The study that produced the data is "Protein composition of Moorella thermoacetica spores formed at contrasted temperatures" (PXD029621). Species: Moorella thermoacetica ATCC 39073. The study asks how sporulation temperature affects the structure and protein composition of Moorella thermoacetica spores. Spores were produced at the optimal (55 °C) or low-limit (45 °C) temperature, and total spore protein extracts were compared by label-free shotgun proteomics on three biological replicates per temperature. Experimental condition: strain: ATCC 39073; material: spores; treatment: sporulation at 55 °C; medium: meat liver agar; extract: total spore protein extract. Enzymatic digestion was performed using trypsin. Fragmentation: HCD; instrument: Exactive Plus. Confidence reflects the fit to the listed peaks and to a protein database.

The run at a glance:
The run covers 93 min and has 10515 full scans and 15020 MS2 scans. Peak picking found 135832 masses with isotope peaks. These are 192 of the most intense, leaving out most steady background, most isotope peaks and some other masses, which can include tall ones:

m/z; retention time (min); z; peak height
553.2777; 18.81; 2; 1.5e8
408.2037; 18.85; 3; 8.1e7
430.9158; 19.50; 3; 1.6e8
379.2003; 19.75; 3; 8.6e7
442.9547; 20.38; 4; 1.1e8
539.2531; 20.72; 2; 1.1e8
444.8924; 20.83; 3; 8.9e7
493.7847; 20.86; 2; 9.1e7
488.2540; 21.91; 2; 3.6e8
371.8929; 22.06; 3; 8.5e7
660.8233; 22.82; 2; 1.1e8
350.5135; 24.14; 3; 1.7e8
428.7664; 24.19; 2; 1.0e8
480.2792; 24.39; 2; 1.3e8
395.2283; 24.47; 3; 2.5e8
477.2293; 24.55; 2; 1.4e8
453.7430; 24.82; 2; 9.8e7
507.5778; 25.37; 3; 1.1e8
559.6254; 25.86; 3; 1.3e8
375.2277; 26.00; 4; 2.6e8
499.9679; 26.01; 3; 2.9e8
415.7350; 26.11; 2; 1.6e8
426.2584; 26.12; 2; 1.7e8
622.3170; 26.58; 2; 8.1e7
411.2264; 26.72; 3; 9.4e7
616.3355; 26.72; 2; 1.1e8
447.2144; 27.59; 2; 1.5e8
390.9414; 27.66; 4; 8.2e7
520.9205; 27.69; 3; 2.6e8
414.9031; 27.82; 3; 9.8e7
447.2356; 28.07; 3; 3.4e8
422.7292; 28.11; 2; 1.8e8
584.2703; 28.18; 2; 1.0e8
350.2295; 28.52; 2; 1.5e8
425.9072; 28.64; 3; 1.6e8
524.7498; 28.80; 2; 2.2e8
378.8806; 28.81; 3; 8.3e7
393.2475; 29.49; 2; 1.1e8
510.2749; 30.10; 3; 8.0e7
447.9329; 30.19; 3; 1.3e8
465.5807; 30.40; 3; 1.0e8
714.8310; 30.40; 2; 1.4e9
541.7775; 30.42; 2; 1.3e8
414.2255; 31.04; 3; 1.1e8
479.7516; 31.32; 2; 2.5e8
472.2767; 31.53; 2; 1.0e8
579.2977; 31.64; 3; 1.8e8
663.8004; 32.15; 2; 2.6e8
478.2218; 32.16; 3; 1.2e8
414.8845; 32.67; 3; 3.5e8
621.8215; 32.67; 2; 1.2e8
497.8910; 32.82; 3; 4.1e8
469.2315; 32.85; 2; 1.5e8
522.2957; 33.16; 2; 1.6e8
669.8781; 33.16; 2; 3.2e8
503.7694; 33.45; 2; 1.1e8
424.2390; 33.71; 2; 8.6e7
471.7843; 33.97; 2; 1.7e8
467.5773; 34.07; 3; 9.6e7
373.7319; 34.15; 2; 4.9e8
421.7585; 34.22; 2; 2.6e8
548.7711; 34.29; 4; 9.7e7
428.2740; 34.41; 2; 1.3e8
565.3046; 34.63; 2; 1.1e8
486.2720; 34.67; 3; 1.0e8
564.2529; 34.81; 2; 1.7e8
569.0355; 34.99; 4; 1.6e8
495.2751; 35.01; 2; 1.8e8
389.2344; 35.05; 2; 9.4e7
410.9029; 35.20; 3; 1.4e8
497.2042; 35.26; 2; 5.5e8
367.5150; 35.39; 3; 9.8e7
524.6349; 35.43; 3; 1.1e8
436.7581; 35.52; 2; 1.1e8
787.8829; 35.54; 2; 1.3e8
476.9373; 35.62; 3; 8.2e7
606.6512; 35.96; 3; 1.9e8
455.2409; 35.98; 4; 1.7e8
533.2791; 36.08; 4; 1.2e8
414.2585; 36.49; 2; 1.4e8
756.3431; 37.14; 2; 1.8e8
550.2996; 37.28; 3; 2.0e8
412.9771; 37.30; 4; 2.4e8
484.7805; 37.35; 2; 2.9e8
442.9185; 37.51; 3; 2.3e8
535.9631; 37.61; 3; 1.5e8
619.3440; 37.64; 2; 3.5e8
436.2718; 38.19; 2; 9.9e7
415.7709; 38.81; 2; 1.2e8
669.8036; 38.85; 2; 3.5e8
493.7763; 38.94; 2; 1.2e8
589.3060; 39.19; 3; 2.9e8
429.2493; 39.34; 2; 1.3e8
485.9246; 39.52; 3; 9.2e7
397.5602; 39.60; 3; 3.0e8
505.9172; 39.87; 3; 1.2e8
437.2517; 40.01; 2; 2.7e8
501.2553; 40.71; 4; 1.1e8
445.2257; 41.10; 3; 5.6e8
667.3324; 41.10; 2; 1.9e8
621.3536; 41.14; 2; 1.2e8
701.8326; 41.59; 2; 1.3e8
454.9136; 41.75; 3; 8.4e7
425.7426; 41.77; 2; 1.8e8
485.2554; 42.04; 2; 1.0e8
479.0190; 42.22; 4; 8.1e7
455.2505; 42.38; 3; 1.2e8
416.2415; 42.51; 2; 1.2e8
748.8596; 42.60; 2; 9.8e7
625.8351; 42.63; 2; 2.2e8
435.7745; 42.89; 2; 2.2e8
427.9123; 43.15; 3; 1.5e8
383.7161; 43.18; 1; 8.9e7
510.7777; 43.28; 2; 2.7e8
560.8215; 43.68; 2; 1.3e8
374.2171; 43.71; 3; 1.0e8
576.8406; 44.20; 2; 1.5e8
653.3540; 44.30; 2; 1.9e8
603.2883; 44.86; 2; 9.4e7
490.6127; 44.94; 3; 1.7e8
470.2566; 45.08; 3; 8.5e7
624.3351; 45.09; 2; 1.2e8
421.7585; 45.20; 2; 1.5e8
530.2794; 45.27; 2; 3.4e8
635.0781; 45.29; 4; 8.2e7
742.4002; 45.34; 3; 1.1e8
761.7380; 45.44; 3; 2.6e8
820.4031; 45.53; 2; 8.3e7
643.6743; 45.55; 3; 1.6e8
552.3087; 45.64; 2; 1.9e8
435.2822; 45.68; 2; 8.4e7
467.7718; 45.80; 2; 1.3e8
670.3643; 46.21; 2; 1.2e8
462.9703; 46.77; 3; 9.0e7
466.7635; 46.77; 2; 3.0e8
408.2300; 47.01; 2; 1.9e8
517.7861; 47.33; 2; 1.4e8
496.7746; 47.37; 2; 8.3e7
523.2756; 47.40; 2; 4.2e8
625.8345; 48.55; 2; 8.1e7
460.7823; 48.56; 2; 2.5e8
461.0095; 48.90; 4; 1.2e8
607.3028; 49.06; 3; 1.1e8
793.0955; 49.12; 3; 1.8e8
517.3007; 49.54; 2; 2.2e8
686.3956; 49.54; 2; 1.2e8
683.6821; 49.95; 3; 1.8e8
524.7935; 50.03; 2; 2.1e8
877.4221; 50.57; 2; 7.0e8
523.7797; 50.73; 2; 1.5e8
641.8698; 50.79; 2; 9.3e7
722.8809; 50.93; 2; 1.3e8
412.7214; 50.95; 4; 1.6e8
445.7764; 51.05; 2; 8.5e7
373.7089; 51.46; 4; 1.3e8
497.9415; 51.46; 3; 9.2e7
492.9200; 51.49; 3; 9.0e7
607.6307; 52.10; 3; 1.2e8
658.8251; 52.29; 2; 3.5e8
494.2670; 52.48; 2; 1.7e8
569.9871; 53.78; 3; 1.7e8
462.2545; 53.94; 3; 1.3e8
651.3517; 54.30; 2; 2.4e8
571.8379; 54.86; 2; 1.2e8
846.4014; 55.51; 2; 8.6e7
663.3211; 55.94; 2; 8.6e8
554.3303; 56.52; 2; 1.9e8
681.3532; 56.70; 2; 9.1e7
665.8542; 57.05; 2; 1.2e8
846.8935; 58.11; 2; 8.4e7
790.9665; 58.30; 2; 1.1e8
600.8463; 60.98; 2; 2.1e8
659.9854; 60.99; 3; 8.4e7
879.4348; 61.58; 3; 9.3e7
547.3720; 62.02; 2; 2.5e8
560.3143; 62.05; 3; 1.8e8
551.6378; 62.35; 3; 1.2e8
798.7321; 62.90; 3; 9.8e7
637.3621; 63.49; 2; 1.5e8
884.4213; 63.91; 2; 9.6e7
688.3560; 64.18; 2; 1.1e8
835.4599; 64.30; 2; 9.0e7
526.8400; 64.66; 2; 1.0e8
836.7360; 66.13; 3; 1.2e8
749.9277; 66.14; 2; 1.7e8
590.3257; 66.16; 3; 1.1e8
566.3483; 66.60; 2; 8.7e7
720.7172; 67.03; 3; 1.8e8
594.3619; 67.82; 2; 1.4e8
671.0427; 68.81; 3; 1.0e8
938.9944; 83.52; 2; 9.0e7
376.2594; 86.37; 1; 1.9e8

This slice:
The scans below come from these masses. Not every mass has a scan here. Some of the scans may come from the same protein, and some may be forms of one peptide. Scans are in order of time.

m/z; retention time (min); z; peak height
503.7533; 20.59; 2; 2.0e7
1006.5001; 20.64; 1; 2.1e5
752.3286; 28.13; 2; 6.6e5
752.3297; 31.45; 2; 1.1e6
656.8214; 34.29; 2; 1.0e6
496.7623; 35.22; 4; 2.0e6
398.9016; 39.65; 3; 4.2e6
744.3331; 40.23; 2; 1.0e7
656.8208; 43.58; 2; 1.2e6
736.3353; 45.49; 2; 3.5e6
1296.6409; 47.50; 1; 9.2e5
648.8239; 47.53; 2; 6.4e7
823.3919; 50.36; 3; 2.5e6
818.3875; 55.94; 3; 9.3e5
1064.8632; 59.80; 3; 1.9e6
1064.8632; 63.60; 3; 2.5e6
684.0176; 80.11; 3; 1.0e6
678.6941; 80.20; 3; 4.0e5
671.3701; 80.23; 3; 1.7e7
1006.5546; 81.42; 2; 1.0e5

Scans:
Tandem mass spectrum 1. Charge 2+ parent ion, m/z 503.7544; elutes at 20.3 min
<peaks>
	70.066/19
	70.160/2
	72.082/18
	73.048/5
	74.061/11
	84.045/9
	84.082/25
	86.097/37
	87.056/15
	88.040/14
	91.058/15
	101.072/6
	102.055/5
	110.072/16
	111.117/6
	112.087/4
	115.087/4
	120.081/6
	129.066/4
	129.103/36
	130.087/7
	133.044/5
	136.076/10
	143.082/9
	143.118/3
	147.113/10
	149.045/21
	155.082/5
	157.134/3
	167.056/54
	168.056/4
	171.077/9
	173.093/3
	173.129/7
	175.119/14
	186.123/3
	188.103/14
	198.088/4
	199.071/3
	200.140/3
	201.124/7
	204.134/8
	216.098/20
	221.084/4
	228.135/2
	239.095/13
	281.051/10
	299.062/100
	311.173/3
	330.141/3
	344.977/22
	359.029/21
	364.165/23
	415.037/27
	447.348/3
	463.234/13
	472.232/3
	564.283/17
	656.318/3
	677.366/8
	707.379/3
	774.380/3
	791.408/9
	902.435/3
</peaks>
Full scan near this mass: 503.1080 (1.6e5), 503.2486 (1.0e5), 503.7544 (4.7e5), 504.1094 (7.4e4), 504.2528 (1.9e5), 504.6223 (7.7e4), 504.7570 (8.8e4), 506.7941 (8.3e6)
Possible sequences:
* NTNLTVC(cam)GK, 99%
From: Adenosylhomocysteinase (ahcY, Q2RKL5)
Assignments: 72.082: V immonium; 74.061: T immonium; 84.082: K-NH3 immonium; 86.097: L/I immonium; 87.056: a1; 129.103: y1-H2O; 130.087: y1-NH3; 133.044: C(cam) immonium; 147.113: y1; 186.123: y2-H2O; 188.103: a2; 198.088: b2-H2O; 199.071: b2-NH3; 204.134: y2; 216.098: b2; 330.141: b3; 364.165: y3; 463.234: y4; 564.283: y5; 677.366: y6; 774.380: y7-NH3; 791.408: y7

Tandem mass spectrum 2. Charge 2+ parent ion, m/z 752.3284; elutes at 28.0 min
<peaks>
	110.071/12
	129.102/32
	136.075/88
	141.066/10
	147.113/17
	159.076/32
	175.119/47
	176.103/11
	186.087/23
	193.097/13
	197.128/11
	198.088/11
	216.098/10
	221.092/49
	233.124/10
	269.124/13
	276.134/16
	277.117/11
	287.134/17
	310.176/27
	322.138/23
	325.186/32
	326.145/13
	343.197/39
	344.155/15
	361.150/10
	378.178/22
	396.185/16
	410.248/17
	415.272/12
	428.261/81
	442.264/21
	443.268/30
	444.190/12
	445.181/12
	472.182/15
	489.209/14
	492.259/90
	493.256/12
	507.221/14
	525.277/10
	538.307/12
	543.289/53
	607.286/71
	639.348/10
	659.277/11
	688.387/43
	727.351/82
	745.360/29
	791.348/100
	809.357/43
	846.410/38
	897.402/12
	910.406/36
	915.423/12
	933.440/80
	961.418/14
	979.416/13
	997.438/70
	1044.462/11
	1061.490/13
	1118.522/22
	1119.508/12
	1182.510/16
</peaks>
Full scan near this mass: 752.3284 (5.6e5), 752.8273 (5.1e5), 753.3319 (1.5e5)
Possible sequences:
* YGTGQSTW(ox)DGIM(ox)R, 90%
From: Adenosylhomocysteinase (ahcY, Q2RKL5)
Assignments: 136.075: Y immonium; 141.066: internal GT-H2O; 159.076: internal GT; 175.119: y1; 186.087: internal GQ; 193.097: a2; 198.088: internal QS-H2O; 216.098: internal QS; 221.092: b2; 269.124: internal TGQ-H2O; 287.134: internal TGQ; 322.138: b3; 344.155: internal GTGQ; 361.150: b4-H2O; 428.261: y4-CH4SO; 489.209: b5-H2O; 492.259: y4; 507.221: b5; 543.289: y5-CH4SO; 607.286: y5; 745.360: y6-CH4SO; 791.348: y6-H2O; 809.357: y6; 846.410: y7-CH4SO; 910.406: y7; 933.440: y8-CH4SO; 997.438: y8; 1118.522: y10-CH4SO; 1182.510: b11

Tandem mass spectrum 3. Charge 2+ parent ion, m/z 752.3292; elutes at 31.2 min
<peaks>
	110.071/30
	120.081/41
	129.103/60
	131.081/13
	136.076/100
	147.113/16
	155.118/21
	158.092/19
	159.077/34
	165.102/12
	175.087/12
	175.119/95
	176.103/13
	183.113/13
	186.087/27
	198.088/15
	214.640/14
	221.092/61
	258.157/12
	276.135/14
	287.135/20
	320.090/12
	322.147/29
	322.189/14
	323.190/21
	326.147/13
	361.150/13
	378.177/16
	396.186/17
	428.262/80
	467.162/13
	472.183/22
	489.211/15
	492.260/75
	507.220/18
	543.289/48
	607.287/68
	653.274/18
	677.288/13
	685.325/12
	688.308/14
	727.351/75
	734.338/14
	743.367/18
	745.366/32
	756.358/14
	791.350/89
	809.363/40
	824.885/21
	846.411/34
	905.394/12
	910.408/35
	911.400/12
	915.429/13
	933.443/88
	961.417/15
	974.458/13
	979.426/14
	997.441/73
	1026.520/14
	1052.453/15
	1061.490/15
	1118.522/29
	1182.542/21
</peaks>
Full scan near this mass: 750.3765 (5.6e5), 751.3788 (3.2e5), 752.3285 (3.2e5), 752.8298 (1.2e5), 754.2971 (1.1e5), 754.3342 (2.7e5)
Same precursor as scan 2, but 3 min later. Shared peaks include scan 2's b2, b5, y1, y4, y5, y6, y7 and y8.
Possible sequences:
* YGTGQSTW(ox)DGIM(ox)R, 90%
From: Adenosylhomocysteinase (ahcY, Q2RKL5)
Assignments: 131.081: internal GT-CO; 136.076: Y immonium; 158.092: y1-NH3; 159.077: internal GT; 175.119: y1; 186.087: internal GQ; 221.092: b2; 258.157: y2-CH4SO; 287.135: internal TGQ; 361.150: b4-H2O; 428.262: y4-CH4SO; 489.211: b5-H2O; 492.260: y4; 507.220: b5; 543.289: y5-CH4SO; 607.287: y5; 677.288: b7-H2O; 745.366: y6-CH4SO; 791.350: y6-H2O; 809.363: y6; 846.411: y7-CH4SO; 910.408: y7; 933.443: y8-CH4SO; 979.426: y8-H2O; 997.441: y8; 1118.522: y10-CH4SO

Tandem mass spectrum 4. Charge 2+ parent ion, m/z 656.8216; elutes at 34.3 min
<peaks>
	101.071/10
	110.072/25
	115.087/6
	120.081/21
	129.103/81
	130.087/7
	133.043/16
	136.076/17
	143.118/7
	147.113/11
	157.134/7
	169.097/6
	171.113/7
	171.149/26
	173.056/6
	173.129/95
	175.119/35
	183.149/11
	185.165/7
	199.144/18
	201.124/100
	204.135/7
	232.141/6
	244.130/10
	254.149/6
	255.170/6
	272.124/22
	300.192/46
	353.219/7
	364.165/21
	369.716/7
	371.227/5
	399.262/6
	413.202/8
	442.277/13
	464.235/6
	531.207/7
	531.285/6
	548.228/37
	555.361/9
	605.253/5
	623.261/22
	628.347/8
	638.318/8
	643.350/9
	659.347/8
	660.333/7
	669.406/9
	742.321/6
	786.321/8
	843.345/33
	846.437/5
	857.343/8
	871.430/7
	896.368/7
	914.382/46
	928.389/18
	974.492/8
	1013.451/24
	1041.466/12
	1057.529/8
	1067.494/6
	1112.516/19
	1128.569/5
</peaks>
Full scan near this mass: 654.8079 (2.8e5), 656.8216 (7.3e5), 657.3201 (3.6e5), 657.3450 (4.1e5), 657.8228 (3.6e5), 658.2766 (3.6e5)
Possible sequences:
* TVVVAGYGW(ox)C(cam)GK, 75%
From: Adenosylhomocysteinase (ahcY, Q2RKL5), if the peptide is right
Assignments: 129.103: y1-H2O; 130.087: y1-NH3; 133.043: C(cam) immonium; 136.076: Y immonium; 143.118: internal VA-CO; 147.113: y1; 171.113: internal VA; 171.149: internal VV-CO; 173.129: a2; 199.144: internal VV; 201.124: b2; 204.135: y2; 300.192: b3; 364.165: y3; 399.262: b4; 548.228: y4-H2O; 623.261: y5; 786.321: y6; 843.345: y7; 914.382: y8; 1013.451: y9; 1112.516: y10

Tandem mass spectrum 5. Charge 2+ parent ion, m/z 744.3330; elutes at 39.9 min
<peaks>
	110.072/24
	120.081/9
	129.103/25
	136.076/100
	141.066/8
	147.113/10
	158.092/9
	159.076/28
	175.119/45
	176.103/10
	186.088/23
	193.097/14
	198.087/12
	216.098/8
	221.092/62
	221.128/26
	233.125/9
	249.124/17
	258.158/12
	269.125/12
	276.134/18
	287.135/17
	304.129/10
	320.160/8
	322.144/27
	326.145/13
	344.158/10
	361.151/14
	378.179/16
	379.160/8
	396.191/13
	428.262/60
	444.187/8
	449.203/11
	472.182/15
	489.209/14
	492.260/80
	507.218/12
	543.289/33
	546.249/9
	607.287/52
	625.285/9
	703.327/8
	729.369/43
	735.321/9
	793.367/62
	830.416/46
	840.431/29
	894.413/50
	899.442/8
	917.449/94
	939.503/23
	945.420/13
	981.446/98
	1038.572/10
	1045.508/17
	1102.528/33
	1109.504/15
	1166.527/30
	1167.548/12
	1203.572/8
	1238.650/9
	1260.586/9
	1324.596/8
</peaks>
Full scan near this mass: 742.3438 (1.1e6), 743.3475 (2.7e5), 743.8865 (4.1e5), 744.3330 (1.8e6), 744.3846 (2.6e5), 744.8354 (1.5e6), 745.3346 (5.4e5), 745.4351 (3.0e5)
Against scan 2, the neutral mass is about 15.99 Da lighter. Recurring here: scan 2's b2, b5, y1, y4 and y5. Moved by the same mass: that scan's y6 to 793.367, y7 to 894.413, y8 to 981.446.
Possible sequences:
* YGTGQSTWDGIM(ox)R, 99%
From: Adenosylhomocysteinase (ahcY, Q2RKL5)
Assignments: 136.076: Y immonium; 141.066: internal GT-H2O; 158.092: y1-NH3; 159.076: internal GT; 175.119: y1; 186.088: internal GQ; 193.097: a2; 198.087: internal QS-H2O; 216.098: internal QS; 221.092: b2; 258.158: y2-CH4SO; 269.125: internal TGQ-H2O; 287.135: internal TGQ; 304.129: b3-H2O; 344.158: internal GTGQ; 361.151: b4-H2O; 379.160: b4; 428.262: y4-CH4SO; 489.209: b5-H2O; 492.260: y4; 507.218: b5; 543.289: y5-CH4SO; 546.249: y9-H2O^2+; 607.287: y5; 625.285: y11-H2O^2+; 729.369: y6-CH4SO; 735.321: precursor-H2O^2+; 793.367: y6; 830.416: y7-CH4SO; 894.413: y7; 917.449: y8-CH4SO; 981.446: y8; 1045.508: y9-CH4SO; 1102.528: y10-CH4SO; 1109.504: y9; 1203.572: y11-CH4SO; 1324.596: y12

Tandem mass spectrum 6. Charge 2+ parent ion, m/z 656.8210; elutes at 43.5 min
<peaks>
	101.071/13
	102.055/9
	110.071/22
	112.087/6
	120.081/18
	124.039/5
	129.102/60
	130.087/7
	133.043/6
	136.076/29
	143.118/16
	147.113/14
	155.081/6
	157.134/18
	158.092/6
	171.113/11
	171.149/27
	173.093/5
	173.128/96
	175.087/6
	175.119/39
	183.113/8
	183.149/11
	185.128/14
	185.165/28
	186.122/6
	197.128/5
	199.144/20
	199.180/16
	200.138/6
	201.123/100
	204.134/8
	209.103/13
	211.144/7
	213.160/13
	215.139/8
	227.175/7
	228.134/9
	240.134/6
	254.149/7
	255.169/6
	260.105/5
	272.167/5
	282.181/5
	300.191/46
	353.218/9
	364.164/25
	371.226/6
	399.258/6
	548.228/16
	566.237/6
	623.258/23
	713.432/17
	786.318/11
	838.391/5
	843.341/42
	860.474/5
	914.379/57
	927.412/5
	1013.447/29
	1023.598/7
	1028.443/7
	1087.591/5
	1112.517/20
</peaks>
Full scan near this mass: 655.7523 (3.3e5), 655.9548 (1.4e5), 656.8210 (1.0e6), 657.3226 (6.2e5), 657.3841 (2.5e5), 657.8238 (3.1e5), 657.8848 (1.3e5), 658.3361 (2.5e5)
Possible sequences:
* TVVVAGYGW(ox)C(cam)GK, 90%
From: Adenosylhomocysteinase (ahcY, Q2RKL5)
Assignments: 129.102: y1-H2O; 130.087: y1-NH3; 133.043: C(cam) immonium; 136.076: Y immonium; 143.118: internal VA-CO; 147.113: y1; 171.113: internal VA; 171.149: internal VV-CO; 173.128: a2; 183.113: b2-H2O; 186.122: y2-H2O; 199.144: internal VV; 201.123: b2; 204.134: y2; 228.134: internal VAG; 282.181: b3-H2O; 300.191: b3; 364.164: y3; 399.258: b4; 548.228: y4-H2O; 566.237: y4; 623.258: y5; 786.318: y6; 843.341: y7; 914.379: y8; 1013.447: y9; 1112.517: y10

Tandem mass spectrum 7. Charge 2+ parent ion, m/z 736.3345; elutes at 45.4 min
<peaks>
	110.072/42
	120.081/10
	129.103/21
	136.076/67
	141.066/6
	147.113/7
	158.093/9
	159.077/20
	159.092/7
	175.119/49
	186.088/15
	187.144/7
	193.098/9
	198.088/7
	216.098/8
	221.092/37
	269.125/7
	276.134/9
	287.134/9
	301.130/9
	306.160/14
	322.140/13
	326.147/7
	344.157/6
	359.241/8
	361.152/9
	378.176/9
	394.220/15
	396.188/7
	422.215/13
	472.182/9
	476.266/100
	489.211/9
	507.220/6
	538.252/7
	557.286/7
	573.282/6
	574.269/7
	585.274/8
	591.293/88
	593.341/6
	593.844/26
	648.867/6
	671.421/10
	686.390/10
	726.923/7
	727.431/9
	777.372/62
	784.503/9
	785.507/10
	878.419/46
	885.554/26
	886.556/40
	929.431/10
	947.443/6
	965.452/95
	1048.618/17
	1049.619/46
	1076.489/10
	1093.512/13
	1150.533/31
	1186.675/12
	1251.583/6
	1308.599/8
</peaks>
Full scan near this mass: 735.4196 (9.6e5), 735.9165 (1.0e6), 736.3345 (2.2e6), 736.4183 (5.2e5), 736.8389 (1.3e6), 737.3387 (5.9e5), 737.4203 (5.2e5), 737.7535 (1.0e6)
Relative to scan 5, this peptide measures about 16.00 Da lighter. Recurring here: that scan's b2, b5 and y1. Moved by the same mass: scan 5's y4 to 476.266, y5 to 591.293, y6 to 777.372, y7 to 878.419, y8 to 965.452.
Possible sequences:
* YGTGQSTWDGIMR, 99%
From: Adenosylhomocysteinase (ahcY, Q2RKL5)
Assignments: 136.076: Y immonium; 141.066: internal GT-H2O; 158.093: y1-NH3; 159.077: internal GT; 159.092: W immonium; 175.119: y1; 186.088: internal GQ; 193.098: a2; 198.088: internal QS-H2O; 216.098: internal QS; 221.092: b2; 269.125: internal TGQ-H2O; 287.134: internal TGQ; 306.160: y2; 322.140: b3; 344.157: internal GTGQ; 361.152: b4-H2O; 476.266: y4; 489.211: b5-H2O; 507.220: b5; 538.252: y9-H2O^2+; 573.282: y5-H2O; 574.269: y5-NH3; 591.293: y5; 777.372: y6; 878.419: y7; 947.443: y8-H2O; 965.452: y8; 1076.489: y9-NH3; 1093.512: y9; 1150.533: y10; 1251.583: y11; 1308.599: y12
Probably co-isolated: VGQHYTIQAIAIR [z=2] - 359.241: y3; 422.215: b4; 585.274: b5; 671.421: y6; 784.503: y7; 885.554: y8; 1048.618: y9

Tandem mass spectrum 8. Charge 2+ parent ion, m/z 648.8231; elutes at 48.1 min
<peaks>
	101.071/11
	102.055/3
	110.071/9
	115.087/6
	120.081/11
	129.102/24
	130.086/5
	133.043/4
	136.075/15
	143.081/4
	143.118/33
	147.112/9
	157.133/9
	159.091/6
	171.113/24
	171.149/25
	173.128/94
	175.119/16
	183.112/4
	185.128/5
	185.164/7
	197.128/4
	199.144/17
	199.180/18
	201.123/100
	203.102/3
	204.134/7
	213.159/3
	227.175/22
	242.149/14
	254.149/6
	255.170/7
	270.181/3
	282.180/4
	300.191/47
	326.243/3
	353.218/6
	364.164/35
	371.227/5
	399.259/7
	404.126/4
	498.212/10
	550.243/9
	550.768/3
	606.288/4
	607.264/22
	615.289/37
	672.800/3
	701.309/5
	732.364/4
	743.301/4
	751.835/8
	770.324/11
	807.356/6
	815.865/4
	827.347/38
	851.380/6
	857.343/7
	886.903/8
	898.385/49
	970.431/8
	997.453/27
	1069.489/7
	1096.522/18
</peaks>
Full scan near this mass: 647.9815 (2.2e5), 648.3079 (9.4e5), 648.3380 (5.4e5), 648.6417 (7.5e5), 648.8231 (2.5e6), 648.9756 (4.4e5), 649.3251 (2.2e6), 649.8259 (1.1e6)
Relative to scan 6, this peptide measures about 16.00 Da lighter. The peaks in common include that scan's b2, b3, b4, y1, y2 and y3. Moved by the same mass: scan 6's y4 to 550.243, y5 to 607.264, y6 to 770.324, y7 to 827.347, y8 to 898.385.
Possible sequences:
* TVVVAGYGWC(cam)GK, 99%
From: Adenosylhomocysteinase (ahcY, Q2RKL5)
Assignments: 129.102: y1-H2O; 130.086: y1-NH3; 133.043: C(cam) immonium; 136.075: Y immonium; 143.118: internal VA-CO; 147.112: y1; 159.091: W immonium; 171.113: internal VA; 171.149: internal VV-CO; 173.128: a2; 183.112: b2-H2O; 199.144: internal VV; 201.123: b2; 204.134: y2; 270.181: internal VVA; 282.180: b3-H2O; 300.191: b3; 364.164: y3; 399.259: b4; 550.243: y4; 607.264: y5; 770.324: y6; 827.347: y7; 898.385: y8; 997.453: y9; 1096.522: y10

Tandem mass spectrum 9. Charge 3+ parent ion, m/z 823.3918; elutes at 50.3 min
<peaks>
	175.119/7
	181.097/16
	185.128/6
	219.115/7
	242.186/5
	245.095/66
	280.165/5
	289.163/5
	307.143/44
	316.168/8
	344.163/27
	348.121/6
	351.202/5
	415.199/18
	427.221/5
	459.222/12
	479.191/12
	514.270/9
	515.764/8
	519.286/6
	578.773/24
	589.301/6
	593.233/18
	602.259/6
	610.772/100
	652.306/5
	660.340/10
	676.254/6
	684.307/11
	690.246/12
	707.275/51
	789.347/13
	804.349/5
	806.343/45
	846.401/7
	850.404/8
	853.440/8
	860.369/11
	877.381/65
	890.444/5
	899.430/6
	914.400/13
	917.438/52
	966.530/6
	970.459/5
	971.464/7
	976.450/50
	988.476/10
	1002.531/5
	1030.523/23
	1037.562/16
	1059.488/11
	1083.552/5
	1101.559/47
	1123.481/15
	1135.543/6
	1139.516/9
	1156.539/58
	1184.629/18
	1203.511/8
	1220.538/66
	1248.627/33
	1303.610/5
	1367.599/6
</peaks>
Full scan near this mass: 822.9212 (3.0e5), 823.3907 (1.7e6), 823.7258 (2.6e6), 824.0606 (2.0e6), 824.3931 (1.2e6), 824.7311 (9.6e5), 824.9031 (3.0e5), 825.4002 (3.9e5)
Possible sequences:
* LKAM(ox)EAEGALAFPM(ox)VAVNNGDC(cam)K, 99%
From: Adenosylhomocysteinase (ahcY, Q2RKL5)
Assignments: 185.128: internal AL; 242.186: b2; 245.095: internal PM(ox); 307.143: y2; 344.163: internal PM(ox)V; 348.121: internal AM(ox)E; 415.199: internal PM(ox)VA; 459.222: b9^2+; 479.191: y4; 514.270: internal PM(ox)VAV; 515.764: b10^2+; 578.773: y11-CH4SO^2+; 589.301: b5; 593.233: y5; 602.259: y11-NH3^2+; 610.772: y11^2+; 652.306: y12-CH4SO^2+; 660.340: b6; 684.307: y12^2+; 690.246: y6-NH3; 707.275: y6; 806.343: y7; 846.401: b8; 853.440: b9-CH4SO; 877.381: y8; 899.430: b9-H2O; 917.438: b9; 966.530: b10-CH4SO; 976.450: y9; 1002.531: a10; 1030.523: b10; 1037.562: b11-CH4SO; 1059.488: y10-CH4SO; 1083.552: b11-H2O; 1101.559: b11; 1123.481: y10; 1156.539: y11-CH4SO; 1184.629: b12-CH4SO; 1203.511: y11-NH3; 1220.538: y11; 1248.627: b12; 1303.610: y12-CH4SO; 1367.599: y12

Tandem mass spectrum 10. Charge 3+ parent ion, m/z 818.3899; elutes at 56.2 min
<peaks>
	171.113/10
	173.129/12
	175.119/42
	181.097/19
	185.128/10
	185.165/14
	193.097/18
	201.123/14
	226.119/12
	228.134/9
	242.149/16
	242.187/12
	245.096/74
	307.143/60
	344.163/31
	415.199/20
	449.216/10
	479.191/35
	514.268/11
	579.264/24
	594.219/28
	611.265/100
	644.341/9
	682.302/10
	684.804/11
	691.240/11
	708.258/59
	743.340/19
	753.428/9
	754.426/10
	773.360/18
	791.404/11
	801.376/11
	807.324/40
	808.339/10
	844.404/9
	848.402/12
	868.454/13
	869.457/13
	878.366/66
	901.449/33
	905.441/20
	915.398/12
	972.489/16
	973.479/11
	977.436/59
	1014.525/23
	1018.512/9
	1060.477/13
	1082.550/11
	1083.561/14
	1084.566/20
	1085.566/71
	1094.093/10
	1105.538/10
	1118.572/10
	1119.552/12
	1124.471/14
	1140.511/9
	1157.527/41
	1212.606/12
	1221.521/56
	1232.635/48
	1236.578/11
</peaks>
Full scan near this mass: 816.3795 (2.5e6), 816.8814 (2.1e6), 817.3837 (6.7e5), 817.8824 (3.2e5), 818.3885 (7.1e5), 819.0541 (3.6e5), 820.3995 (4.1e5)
Compared with scan 9, the neutral mass is about 15.01 Da lighter. Shared peaks include that scan's b2, y2 and y4.
Possible sequences:
* LKAMEAEGALAFPM(ox)VAVNN(deam)GDC(cam)K, 98%
From: Adenosylhomocysteinase (ahcY, Q2RKL5)
Assignments: 171.113: internal VA; 185.128: internal AL; 242.149: internal GAL; 242.187: b2; 245.096: internal PM(ox); 307.143: y2; 344.163: internal PM(ox)V; 415.199: internal PM(ox)VA; 479.191: y4; 514.268: internal PM(ox)VAV; 579.264: y11-CH4SO^2+; 594.219: y5; 611.265: y11^2+; 644.341: b6; 684.804: y12^2+; 691.240: y6-NH3; 708.258: y6; 807.324: y7; 878.366: y8; 901.449: b9; 977.436: y9; 1014.525: b10; 1060.477: y10-CH4SO; 1085.566: b11; 1124.471: y10; 1157.527: y11-CH4SO; 1221.521: y11; 1232.635: b12

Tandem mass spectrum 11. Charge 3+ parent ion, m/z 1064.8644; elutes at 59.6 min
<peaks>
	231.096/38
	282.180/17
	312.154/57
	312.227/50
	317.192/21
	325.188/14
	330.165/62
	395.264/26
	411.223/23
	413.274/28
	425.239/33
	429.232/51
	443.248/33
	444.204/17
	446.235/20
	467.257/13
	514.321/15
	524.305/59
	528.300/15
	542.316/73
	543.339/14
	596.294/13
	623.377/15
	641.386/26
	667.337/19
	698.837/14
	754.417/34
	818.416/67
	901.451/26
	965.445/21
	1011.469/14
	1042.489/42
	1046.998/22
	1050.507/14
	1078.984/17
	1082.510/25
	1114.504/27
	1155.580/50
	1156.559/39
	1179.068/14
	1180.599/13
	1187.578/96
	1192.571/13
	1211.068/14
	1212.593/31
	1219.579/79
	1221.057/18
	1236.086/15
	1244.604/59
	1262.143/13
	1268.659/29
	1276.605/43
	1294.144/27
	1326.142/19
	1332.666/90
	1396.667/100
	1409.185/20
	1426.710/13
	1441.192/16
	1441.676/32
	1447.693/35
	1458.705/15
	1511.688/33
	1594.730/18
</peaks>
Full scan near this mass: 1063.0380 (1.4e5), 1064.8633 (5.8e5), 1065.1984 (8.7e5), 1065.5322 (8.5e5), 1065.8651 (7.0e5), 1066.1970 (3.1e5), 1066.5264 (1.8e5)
Possible sequences:
* VIVTEVNPIAANEALM(ox)DGFQVM(diox)PMKEAAR, 25%
* VIVTEVNPIAANEALM(ox)DGFQVMPM(diox)KEAAR, 15%
Positional isomers that this scan does not fully resolve.
From: Adenosylhomocysteinase (ahcY, Q2RKL5), if the peptide is right
Assignments (first sequence): 282.180: internal PIA; 312.154: internal VTE-H2O; 312.227: b3; 317.192: y3; 325.188: internal NPI; 330.165: internal VTE; 395.264: b4-H2O; 413.274: b4; 429.232: internal VTEV; 443.248: internal IVTE; 444.204: internal TEVN; 446.235: y4; 467.257: internal PIAAN; 514.321: a5; 524.305: b5-H2O; 542.316: b5; 623.377: b6-H2O; 641.386: b6; 698.837: y12^2+; 965.445: y8; 1078.984: y19^2+; 1082.510: y20-CH4SO^2+; 1114.504: y20^2+; 1187.578: y22-CH4SO^2+; 1192.571: y10; 1211.068: y22-NH3^2+; 1219.579: y22^2+; 1244.604: y23-CH4SO^2+; 1276.605: y23^2+; 1326.142: y24^2+; 1396.667: y12; 1409.185: y26-CH4SO^2+; 1441.192: y26^2+; 1511.688: y13; 1594.730: y14-CH4SO

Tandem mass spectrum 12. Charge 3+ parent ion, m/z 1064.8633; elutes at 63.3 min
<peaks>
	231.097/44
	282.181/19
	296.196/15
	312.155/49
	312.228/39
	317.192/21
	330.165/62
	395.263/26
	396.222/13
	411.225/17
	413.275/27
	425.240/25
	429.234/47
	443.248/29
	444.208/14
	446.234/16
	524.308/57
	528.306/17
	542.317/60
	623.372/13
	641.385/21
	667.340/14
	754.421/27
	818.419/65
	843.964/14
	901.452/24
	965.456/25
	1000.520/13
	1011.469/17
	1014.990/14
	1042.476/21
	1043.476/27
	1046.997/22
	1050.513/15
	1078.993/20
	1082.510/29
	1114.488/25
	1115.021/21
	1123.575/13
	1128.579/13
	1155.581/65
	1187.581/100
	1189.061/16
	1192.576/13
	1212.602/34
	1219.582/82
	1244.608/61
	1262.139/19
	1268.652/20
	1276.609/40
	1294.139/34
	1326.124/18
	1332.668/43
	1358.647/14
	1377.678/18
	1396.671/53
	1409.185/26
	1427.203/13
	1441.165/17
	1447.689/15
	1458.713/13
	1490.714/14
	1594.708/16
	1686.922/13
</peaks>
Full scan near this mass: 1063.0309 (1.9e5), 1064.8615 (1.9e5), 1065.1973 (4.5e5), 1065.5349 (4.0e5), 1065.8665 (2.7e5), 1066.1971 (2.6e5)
Possible sequences:
* VIVTEVNPIAANEALM(ox)DGFQVM(diox)PMKEAAR, 25%
* VIVTEVNPIAANEALM(ox)DGFQVMPM(diox)KEAAR, 15%
Positional isomers that this scan does not fully resolve.
From: Adenosylhomocysteinase (ahcY, Q2RKL5), if the peptide is right
Assignments (first sequence): 282.181: internal PIA; 312.155: internal VTE-H2O; 312.228: b3; 317.192: y3; 330.165: internal VTE; 395.263: b4-H2O; 396.222: internal NPIA; 413.275: b4; 429.234: internal VTEV; 443.248: internal IVTE; 444.208: internal TEVN; 446.234: y4; 524.308: b5-H2O; 542.317: b5; 623.372: b6-H2O; 641.385: b6; 965.456: y8; 1011.469: y18-CH4SO^2+; 1043.476: y18^2+; 1046.997: y19-CH4SO^2+; 1078.993: y19^2+; 1187.581: y22-CH4SO^2+; 1192.576: y10; 1219.582: y22^2+; 1244.608: y23-CH4SO^2+; 1276.609: y23^2+; 1294.139: y24-CH4SO^2+; 1326.124: y24^2+; 1396.671: y12; 1409.185: y26-CH4SO^2+; 1441.165: y26^2+; 1458.713: y27-CH4SO^2+; 1490.714: y27^2+

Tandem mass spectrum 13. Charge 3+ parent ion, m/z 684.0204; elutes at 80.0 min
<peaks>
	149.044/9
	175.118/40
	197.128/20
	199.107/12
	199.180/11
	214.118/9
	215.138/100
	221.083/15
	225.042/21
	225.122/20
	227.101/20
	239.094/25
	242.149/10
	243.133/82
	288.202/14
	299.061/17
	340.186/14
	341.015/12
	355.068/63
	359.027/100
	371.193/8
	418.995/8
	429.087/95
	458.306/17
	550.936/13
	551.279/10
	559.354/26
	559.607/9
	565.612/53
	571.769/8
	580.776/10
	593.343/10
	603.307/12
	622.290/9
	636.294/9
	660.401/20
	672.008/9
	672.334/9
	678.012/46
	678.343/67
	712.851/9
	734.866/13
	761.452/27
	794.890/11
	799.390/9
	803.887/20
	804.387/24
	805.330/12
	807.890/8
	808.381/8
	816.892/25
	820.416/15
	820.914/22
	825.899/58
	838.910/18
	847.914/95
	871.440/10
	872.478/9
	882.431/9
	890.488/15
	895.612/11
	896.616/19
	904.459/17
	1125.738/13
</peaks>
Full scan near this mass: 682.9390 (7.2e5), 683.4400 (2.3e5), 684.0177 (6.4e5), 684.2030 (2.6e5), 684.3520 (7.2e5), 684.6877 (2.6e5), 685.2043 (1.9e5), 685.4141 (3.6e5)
Possible sequences:
* ELLPEIIGGAEETTTGILR plus a potassium ion in place of a proton (+37.956 Da), site not determined, 90%
From: Adenosylhomocysteinase (ahcY, Q2RKL5)
Assignments: 175.118: y1; 215.138: a2; 225.122: b2-H2O; 243.133: b2; 288.202: y2; 458.306: y4; 559.354: y5; 565.612: y16^3+; 603.307: y17^3+; 660.401: y6; 678.012: precursor-H2O^3+; 678.343: precursor-NH3^3+; 761.452: y7; 799.390: y15^2+; 838.910: y16-H2O^2+; 847.914: y16^2+; 872.478: y8-H2O; 890.488: y8; 904.459: y17^2+

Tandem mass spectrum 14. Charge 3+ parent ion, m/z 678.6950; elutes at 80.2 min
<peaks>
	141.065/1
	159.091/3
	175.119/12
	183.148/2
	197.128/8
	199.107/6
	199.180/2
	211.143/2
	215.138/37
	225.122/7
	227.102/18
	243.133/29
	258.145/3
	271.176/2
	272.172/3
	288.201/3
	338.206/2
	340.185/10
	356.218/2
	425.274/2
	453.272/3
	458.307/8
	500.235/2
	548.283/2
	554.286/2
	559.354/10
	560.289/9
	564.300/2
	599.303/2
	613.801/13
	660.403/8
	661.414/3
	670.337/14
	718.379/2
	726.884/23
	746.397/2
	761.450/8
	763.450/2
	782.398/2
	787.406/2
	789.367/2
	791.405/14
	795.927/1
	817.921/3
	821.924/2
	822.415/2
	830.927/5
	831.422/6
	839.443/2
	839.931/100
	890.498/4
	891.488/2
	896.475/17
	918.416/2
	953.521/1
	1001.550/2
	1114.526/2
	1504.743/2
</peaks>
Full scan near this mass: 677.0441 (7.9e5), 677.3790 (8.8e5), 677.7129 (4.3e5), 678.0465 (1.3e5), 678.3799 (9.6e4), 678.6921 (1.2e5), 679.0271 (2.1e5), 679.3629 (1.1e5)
Relative to scan 13, the neutral mass is about 15.98 Da lighter. The peaks in common include that scan's b2, y1, y2, y4, y5, y6, y7 and y8. Shifted by that mass, divided by the ion's charge: scan 13's y15^2+ to 791.405, y16^2+ to 839.931, y16^3+ to 560.289, y17^2+ to 896.475.
Possible sequences:
* ELLPEIIGGAEETTTGILR plus a sodium ion in place of a proton (+21.982 Da), site not determined, 90%
From: Adenosylhomocysteinase (ahcY, Q2RKL5)
Assignments: 175.119: y1; 183.148: internal LP-CO; 199.107: internal PE-CO; 211.143: internal LP; 215.138: a2; 225.122: b2-H2O; 227.102: internal PE; 243.133: b2; 271.176: y2-NH3; 288.201: y2; 338.206: b3-H2O; 340.185: internal LPE; 356.218: b3; 425.274: a4; 453.272: b4; 458.307: y4; 559.354: y5; 560.289: y16^3+; 564.300: b5-H2O; 613.801: y12^2+; 660.403: y6; 670.337: y13^2+; 726.884: y14^2+; 761.450: y7; 782.398: y15-H2O^2+; 791.405: y15^2+; 830.927: y16-H2O^2+; 831.422: y16-NH3^2+; 839.931: y16^2+; 890.498: y8; 896.475: y17^2+

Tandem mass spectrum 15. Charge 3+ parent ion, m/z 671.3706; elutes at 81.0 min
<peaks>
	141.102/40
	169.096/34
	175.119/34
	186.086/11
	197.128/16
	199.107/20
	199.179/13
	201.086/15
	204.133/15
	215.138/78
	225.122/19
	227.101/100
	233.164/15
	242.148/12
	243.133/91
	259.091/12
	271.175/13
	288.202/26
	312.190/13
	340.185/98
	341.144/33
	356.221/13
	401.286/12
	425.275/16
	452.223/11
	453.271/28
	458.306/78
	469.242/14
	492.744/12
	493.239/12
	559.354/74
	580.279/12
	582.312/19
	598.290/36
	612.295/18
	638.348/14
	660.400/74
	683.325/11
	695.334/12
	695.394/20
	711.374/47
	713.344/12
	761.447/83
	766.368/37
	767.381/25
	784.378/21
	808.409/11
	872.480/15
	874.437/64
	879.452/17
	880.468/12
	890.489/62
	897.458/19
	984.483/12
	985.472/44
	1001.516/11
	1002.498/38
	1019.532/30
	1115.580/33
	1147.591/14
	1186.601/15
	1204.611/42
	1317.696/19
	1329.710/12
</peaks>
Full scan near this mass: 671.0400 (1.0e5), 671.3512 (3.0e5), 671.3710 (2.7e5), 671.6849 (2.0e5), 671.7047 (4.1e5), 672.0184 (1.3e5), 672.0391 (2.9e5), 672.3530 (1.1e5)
Compared with scan 14, this peptide measures about 21.97 Da lighter. Shared peaks include that scan's b4, y1, y2, y4, y5, y6, y7 and y8.
Possible sequences:
* ELLPEIIGGAEETTTGILR, 99%
From: Adenosylhomocysteinase (ahcY, Q2RKL5)
Assignments: 175.119: y1; 186.086: internal GGA; 199.107: internal PE-CO; 201.086: internal AE; 215.138: a2; 225.122: b2-H2O; 227.101: internal PE; 243.133: b2; 259.091: internal EE; 271.175: y2-NH3; 288.202: y2; 340.185: internal LPE; 356.221: b3; 401.286: y3; 425.275: a4; 453.271: b4; 458.306: y4; 559.354: y5; 582.312: b5; 660.400: y6; 695.394: b6; 761.447: y7; 872.480: y8-H2O; 890.489: y8; 1001.516: y9-H2O; 1002.498: y9-NH3; 1019.532: y9; 1147.591: y11; 1186.601: y12-H2O; 1204.611: y12; 1317.696: y13
Probably co-isolated: APAGDSLATLLQYLEQHGK [z=3] - 169.096: b2; 204.133: y2; 598.290: y5; 612.295: b7; 711.374: y6; 784.378: b9; 874.437: y7; 897.458: b10; 1115.580: y9; 1329.710: y11

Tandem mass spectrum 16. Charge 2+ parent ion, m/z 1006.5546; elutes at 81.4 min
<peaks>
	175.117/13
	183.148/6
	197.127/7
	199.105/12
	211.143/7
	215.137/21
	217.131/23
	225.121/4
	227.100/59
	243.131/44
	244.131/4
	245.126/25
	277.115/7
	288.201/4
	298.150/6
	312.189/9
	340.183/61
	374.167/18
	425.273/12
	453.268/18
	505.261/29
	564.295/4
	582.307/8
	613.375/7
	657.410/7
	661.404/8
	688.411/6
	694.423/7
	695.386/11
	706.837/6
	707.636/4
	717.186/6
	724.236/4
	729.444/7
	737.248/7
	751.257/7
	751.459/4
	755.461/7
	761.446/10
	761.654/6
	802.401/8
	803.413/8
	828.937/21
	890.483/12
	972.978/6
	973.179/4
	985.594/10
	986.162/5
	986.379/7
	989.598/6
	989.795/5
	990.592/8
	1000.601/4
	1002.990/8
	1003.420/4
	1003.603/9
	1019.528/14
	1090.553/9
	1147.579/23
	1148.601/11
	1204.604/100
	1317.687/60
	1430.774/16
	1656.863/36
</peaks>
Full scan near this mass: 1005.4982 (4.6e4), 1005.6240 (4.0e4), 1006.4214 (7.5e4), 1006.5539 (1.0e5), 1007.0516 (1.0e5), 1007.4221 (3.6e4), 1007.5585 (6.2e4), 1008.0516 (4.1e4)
Same neutral mass as scan 15, in a different charge state and at about the same time. Recurring here: that scan's y1, y2, y7, y8, y9, y11, y12 and y13.
Possible sequences:
* ELLPEIIGGAEETTTGILR, 90%
From: Adenosylhomocysteinase (ahcY, Q2RKL5)
Assignments: 175.117: y1; 183.148: internal LP-CO; 199.105: internal PE-CO; 211.143: internal LP; 215.137: a2; 225.121: b2-H2O; 227.100: internal PE; 243.131: b2; 288.201: y2; 340.183: internal LPE; 425.273: a4; 453.268: b4; 564.295: b5-H2O; 582.307: b5; 695.386: b6; 761.446: y7; 828.937: y16^2+; 890.483: y8; 1019.528: y9; 1090.553: y10; 1147.579: y11; 1204.604: y12; 1317.687: y13; 1430.774: y14; 1656.863: y16

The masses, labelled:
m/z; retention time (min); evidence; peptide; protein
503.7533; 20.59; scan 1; NTNLTVC(cam)GK; ahcY
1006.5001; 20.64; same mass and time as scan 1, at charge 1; NTNLTVC(cam)GK; ahcY
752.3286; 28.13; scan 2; YGTGQSTW(ox)DGIM(ox)R; ahcY
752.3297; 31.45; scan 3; YGTGQSTW(ox)DGIM(ox)R; ahcY
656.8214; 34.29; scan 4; TVVVAGYGW(ox)C(cam)GK (uncertain); ahcY, if the peptide is right
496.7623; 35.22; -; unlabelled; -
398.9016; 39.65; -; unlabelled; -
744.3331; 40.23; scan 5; YGTGQSTWDGIM(ox)R; ahcY
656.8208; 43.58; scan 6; TVVVAGYGW(ox)C(cam)GK; ahcY
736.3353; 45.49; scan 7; YGTGQSTWDGIMR; ahcY
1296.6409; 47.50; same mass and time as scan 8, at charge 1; TVVVAGYGWC(cam)GK; ahcY
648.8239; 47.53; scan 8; TVVVAGYGWC(cam)GK; ahcY
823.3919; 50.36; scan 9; LKAM(ox)EAEGALAFPM(ox)VAVNNGDC(cam)K; ahcY
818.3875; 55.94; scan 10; LKAMEAEGALAFPM(ox)VAVNN(deam)GDC(cam)K; ahcY
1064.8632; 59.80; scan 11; VIVTEVNPIAANEALM(ox)DGFQVM(diox)PMKEAAR (only a guess); ahcY, if the peptide is right
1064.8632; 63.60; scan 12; VIVTEVNPIAANEALM(ox)DGFQVM(diox)PMKEAAR (only a guess); ahcY, if the peptide is right
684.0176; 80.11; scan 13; ELLPEIIGGAEETTTGILR and a potassium ion in place of a proton (+37.956 Da), position not fixed by the fragments; ahcY
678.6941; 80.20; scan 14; ELLPEIIGGAEETTTGILR and a sodium ion in place of a proton (+21.982 Da), position not fixed by the fragments; ahcY
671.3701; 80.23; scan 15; ELLPEIIGGAEETTTGILR; ahcY
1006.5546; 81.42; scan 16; ELLPEIIGGAEETTTGILR; ahcY

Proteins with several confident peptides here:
- Scans 1, 2, 3, 5, 6, 7, 8, 9, 10, 13, 14, 15 and 16: 5 peptides of Adenosylhomocysteinase (ahcY, Q2RKL5). These scans cover residues 139-180 and 187-220 of its 417 residues. Scans 4, 11 and 12 may belong here too.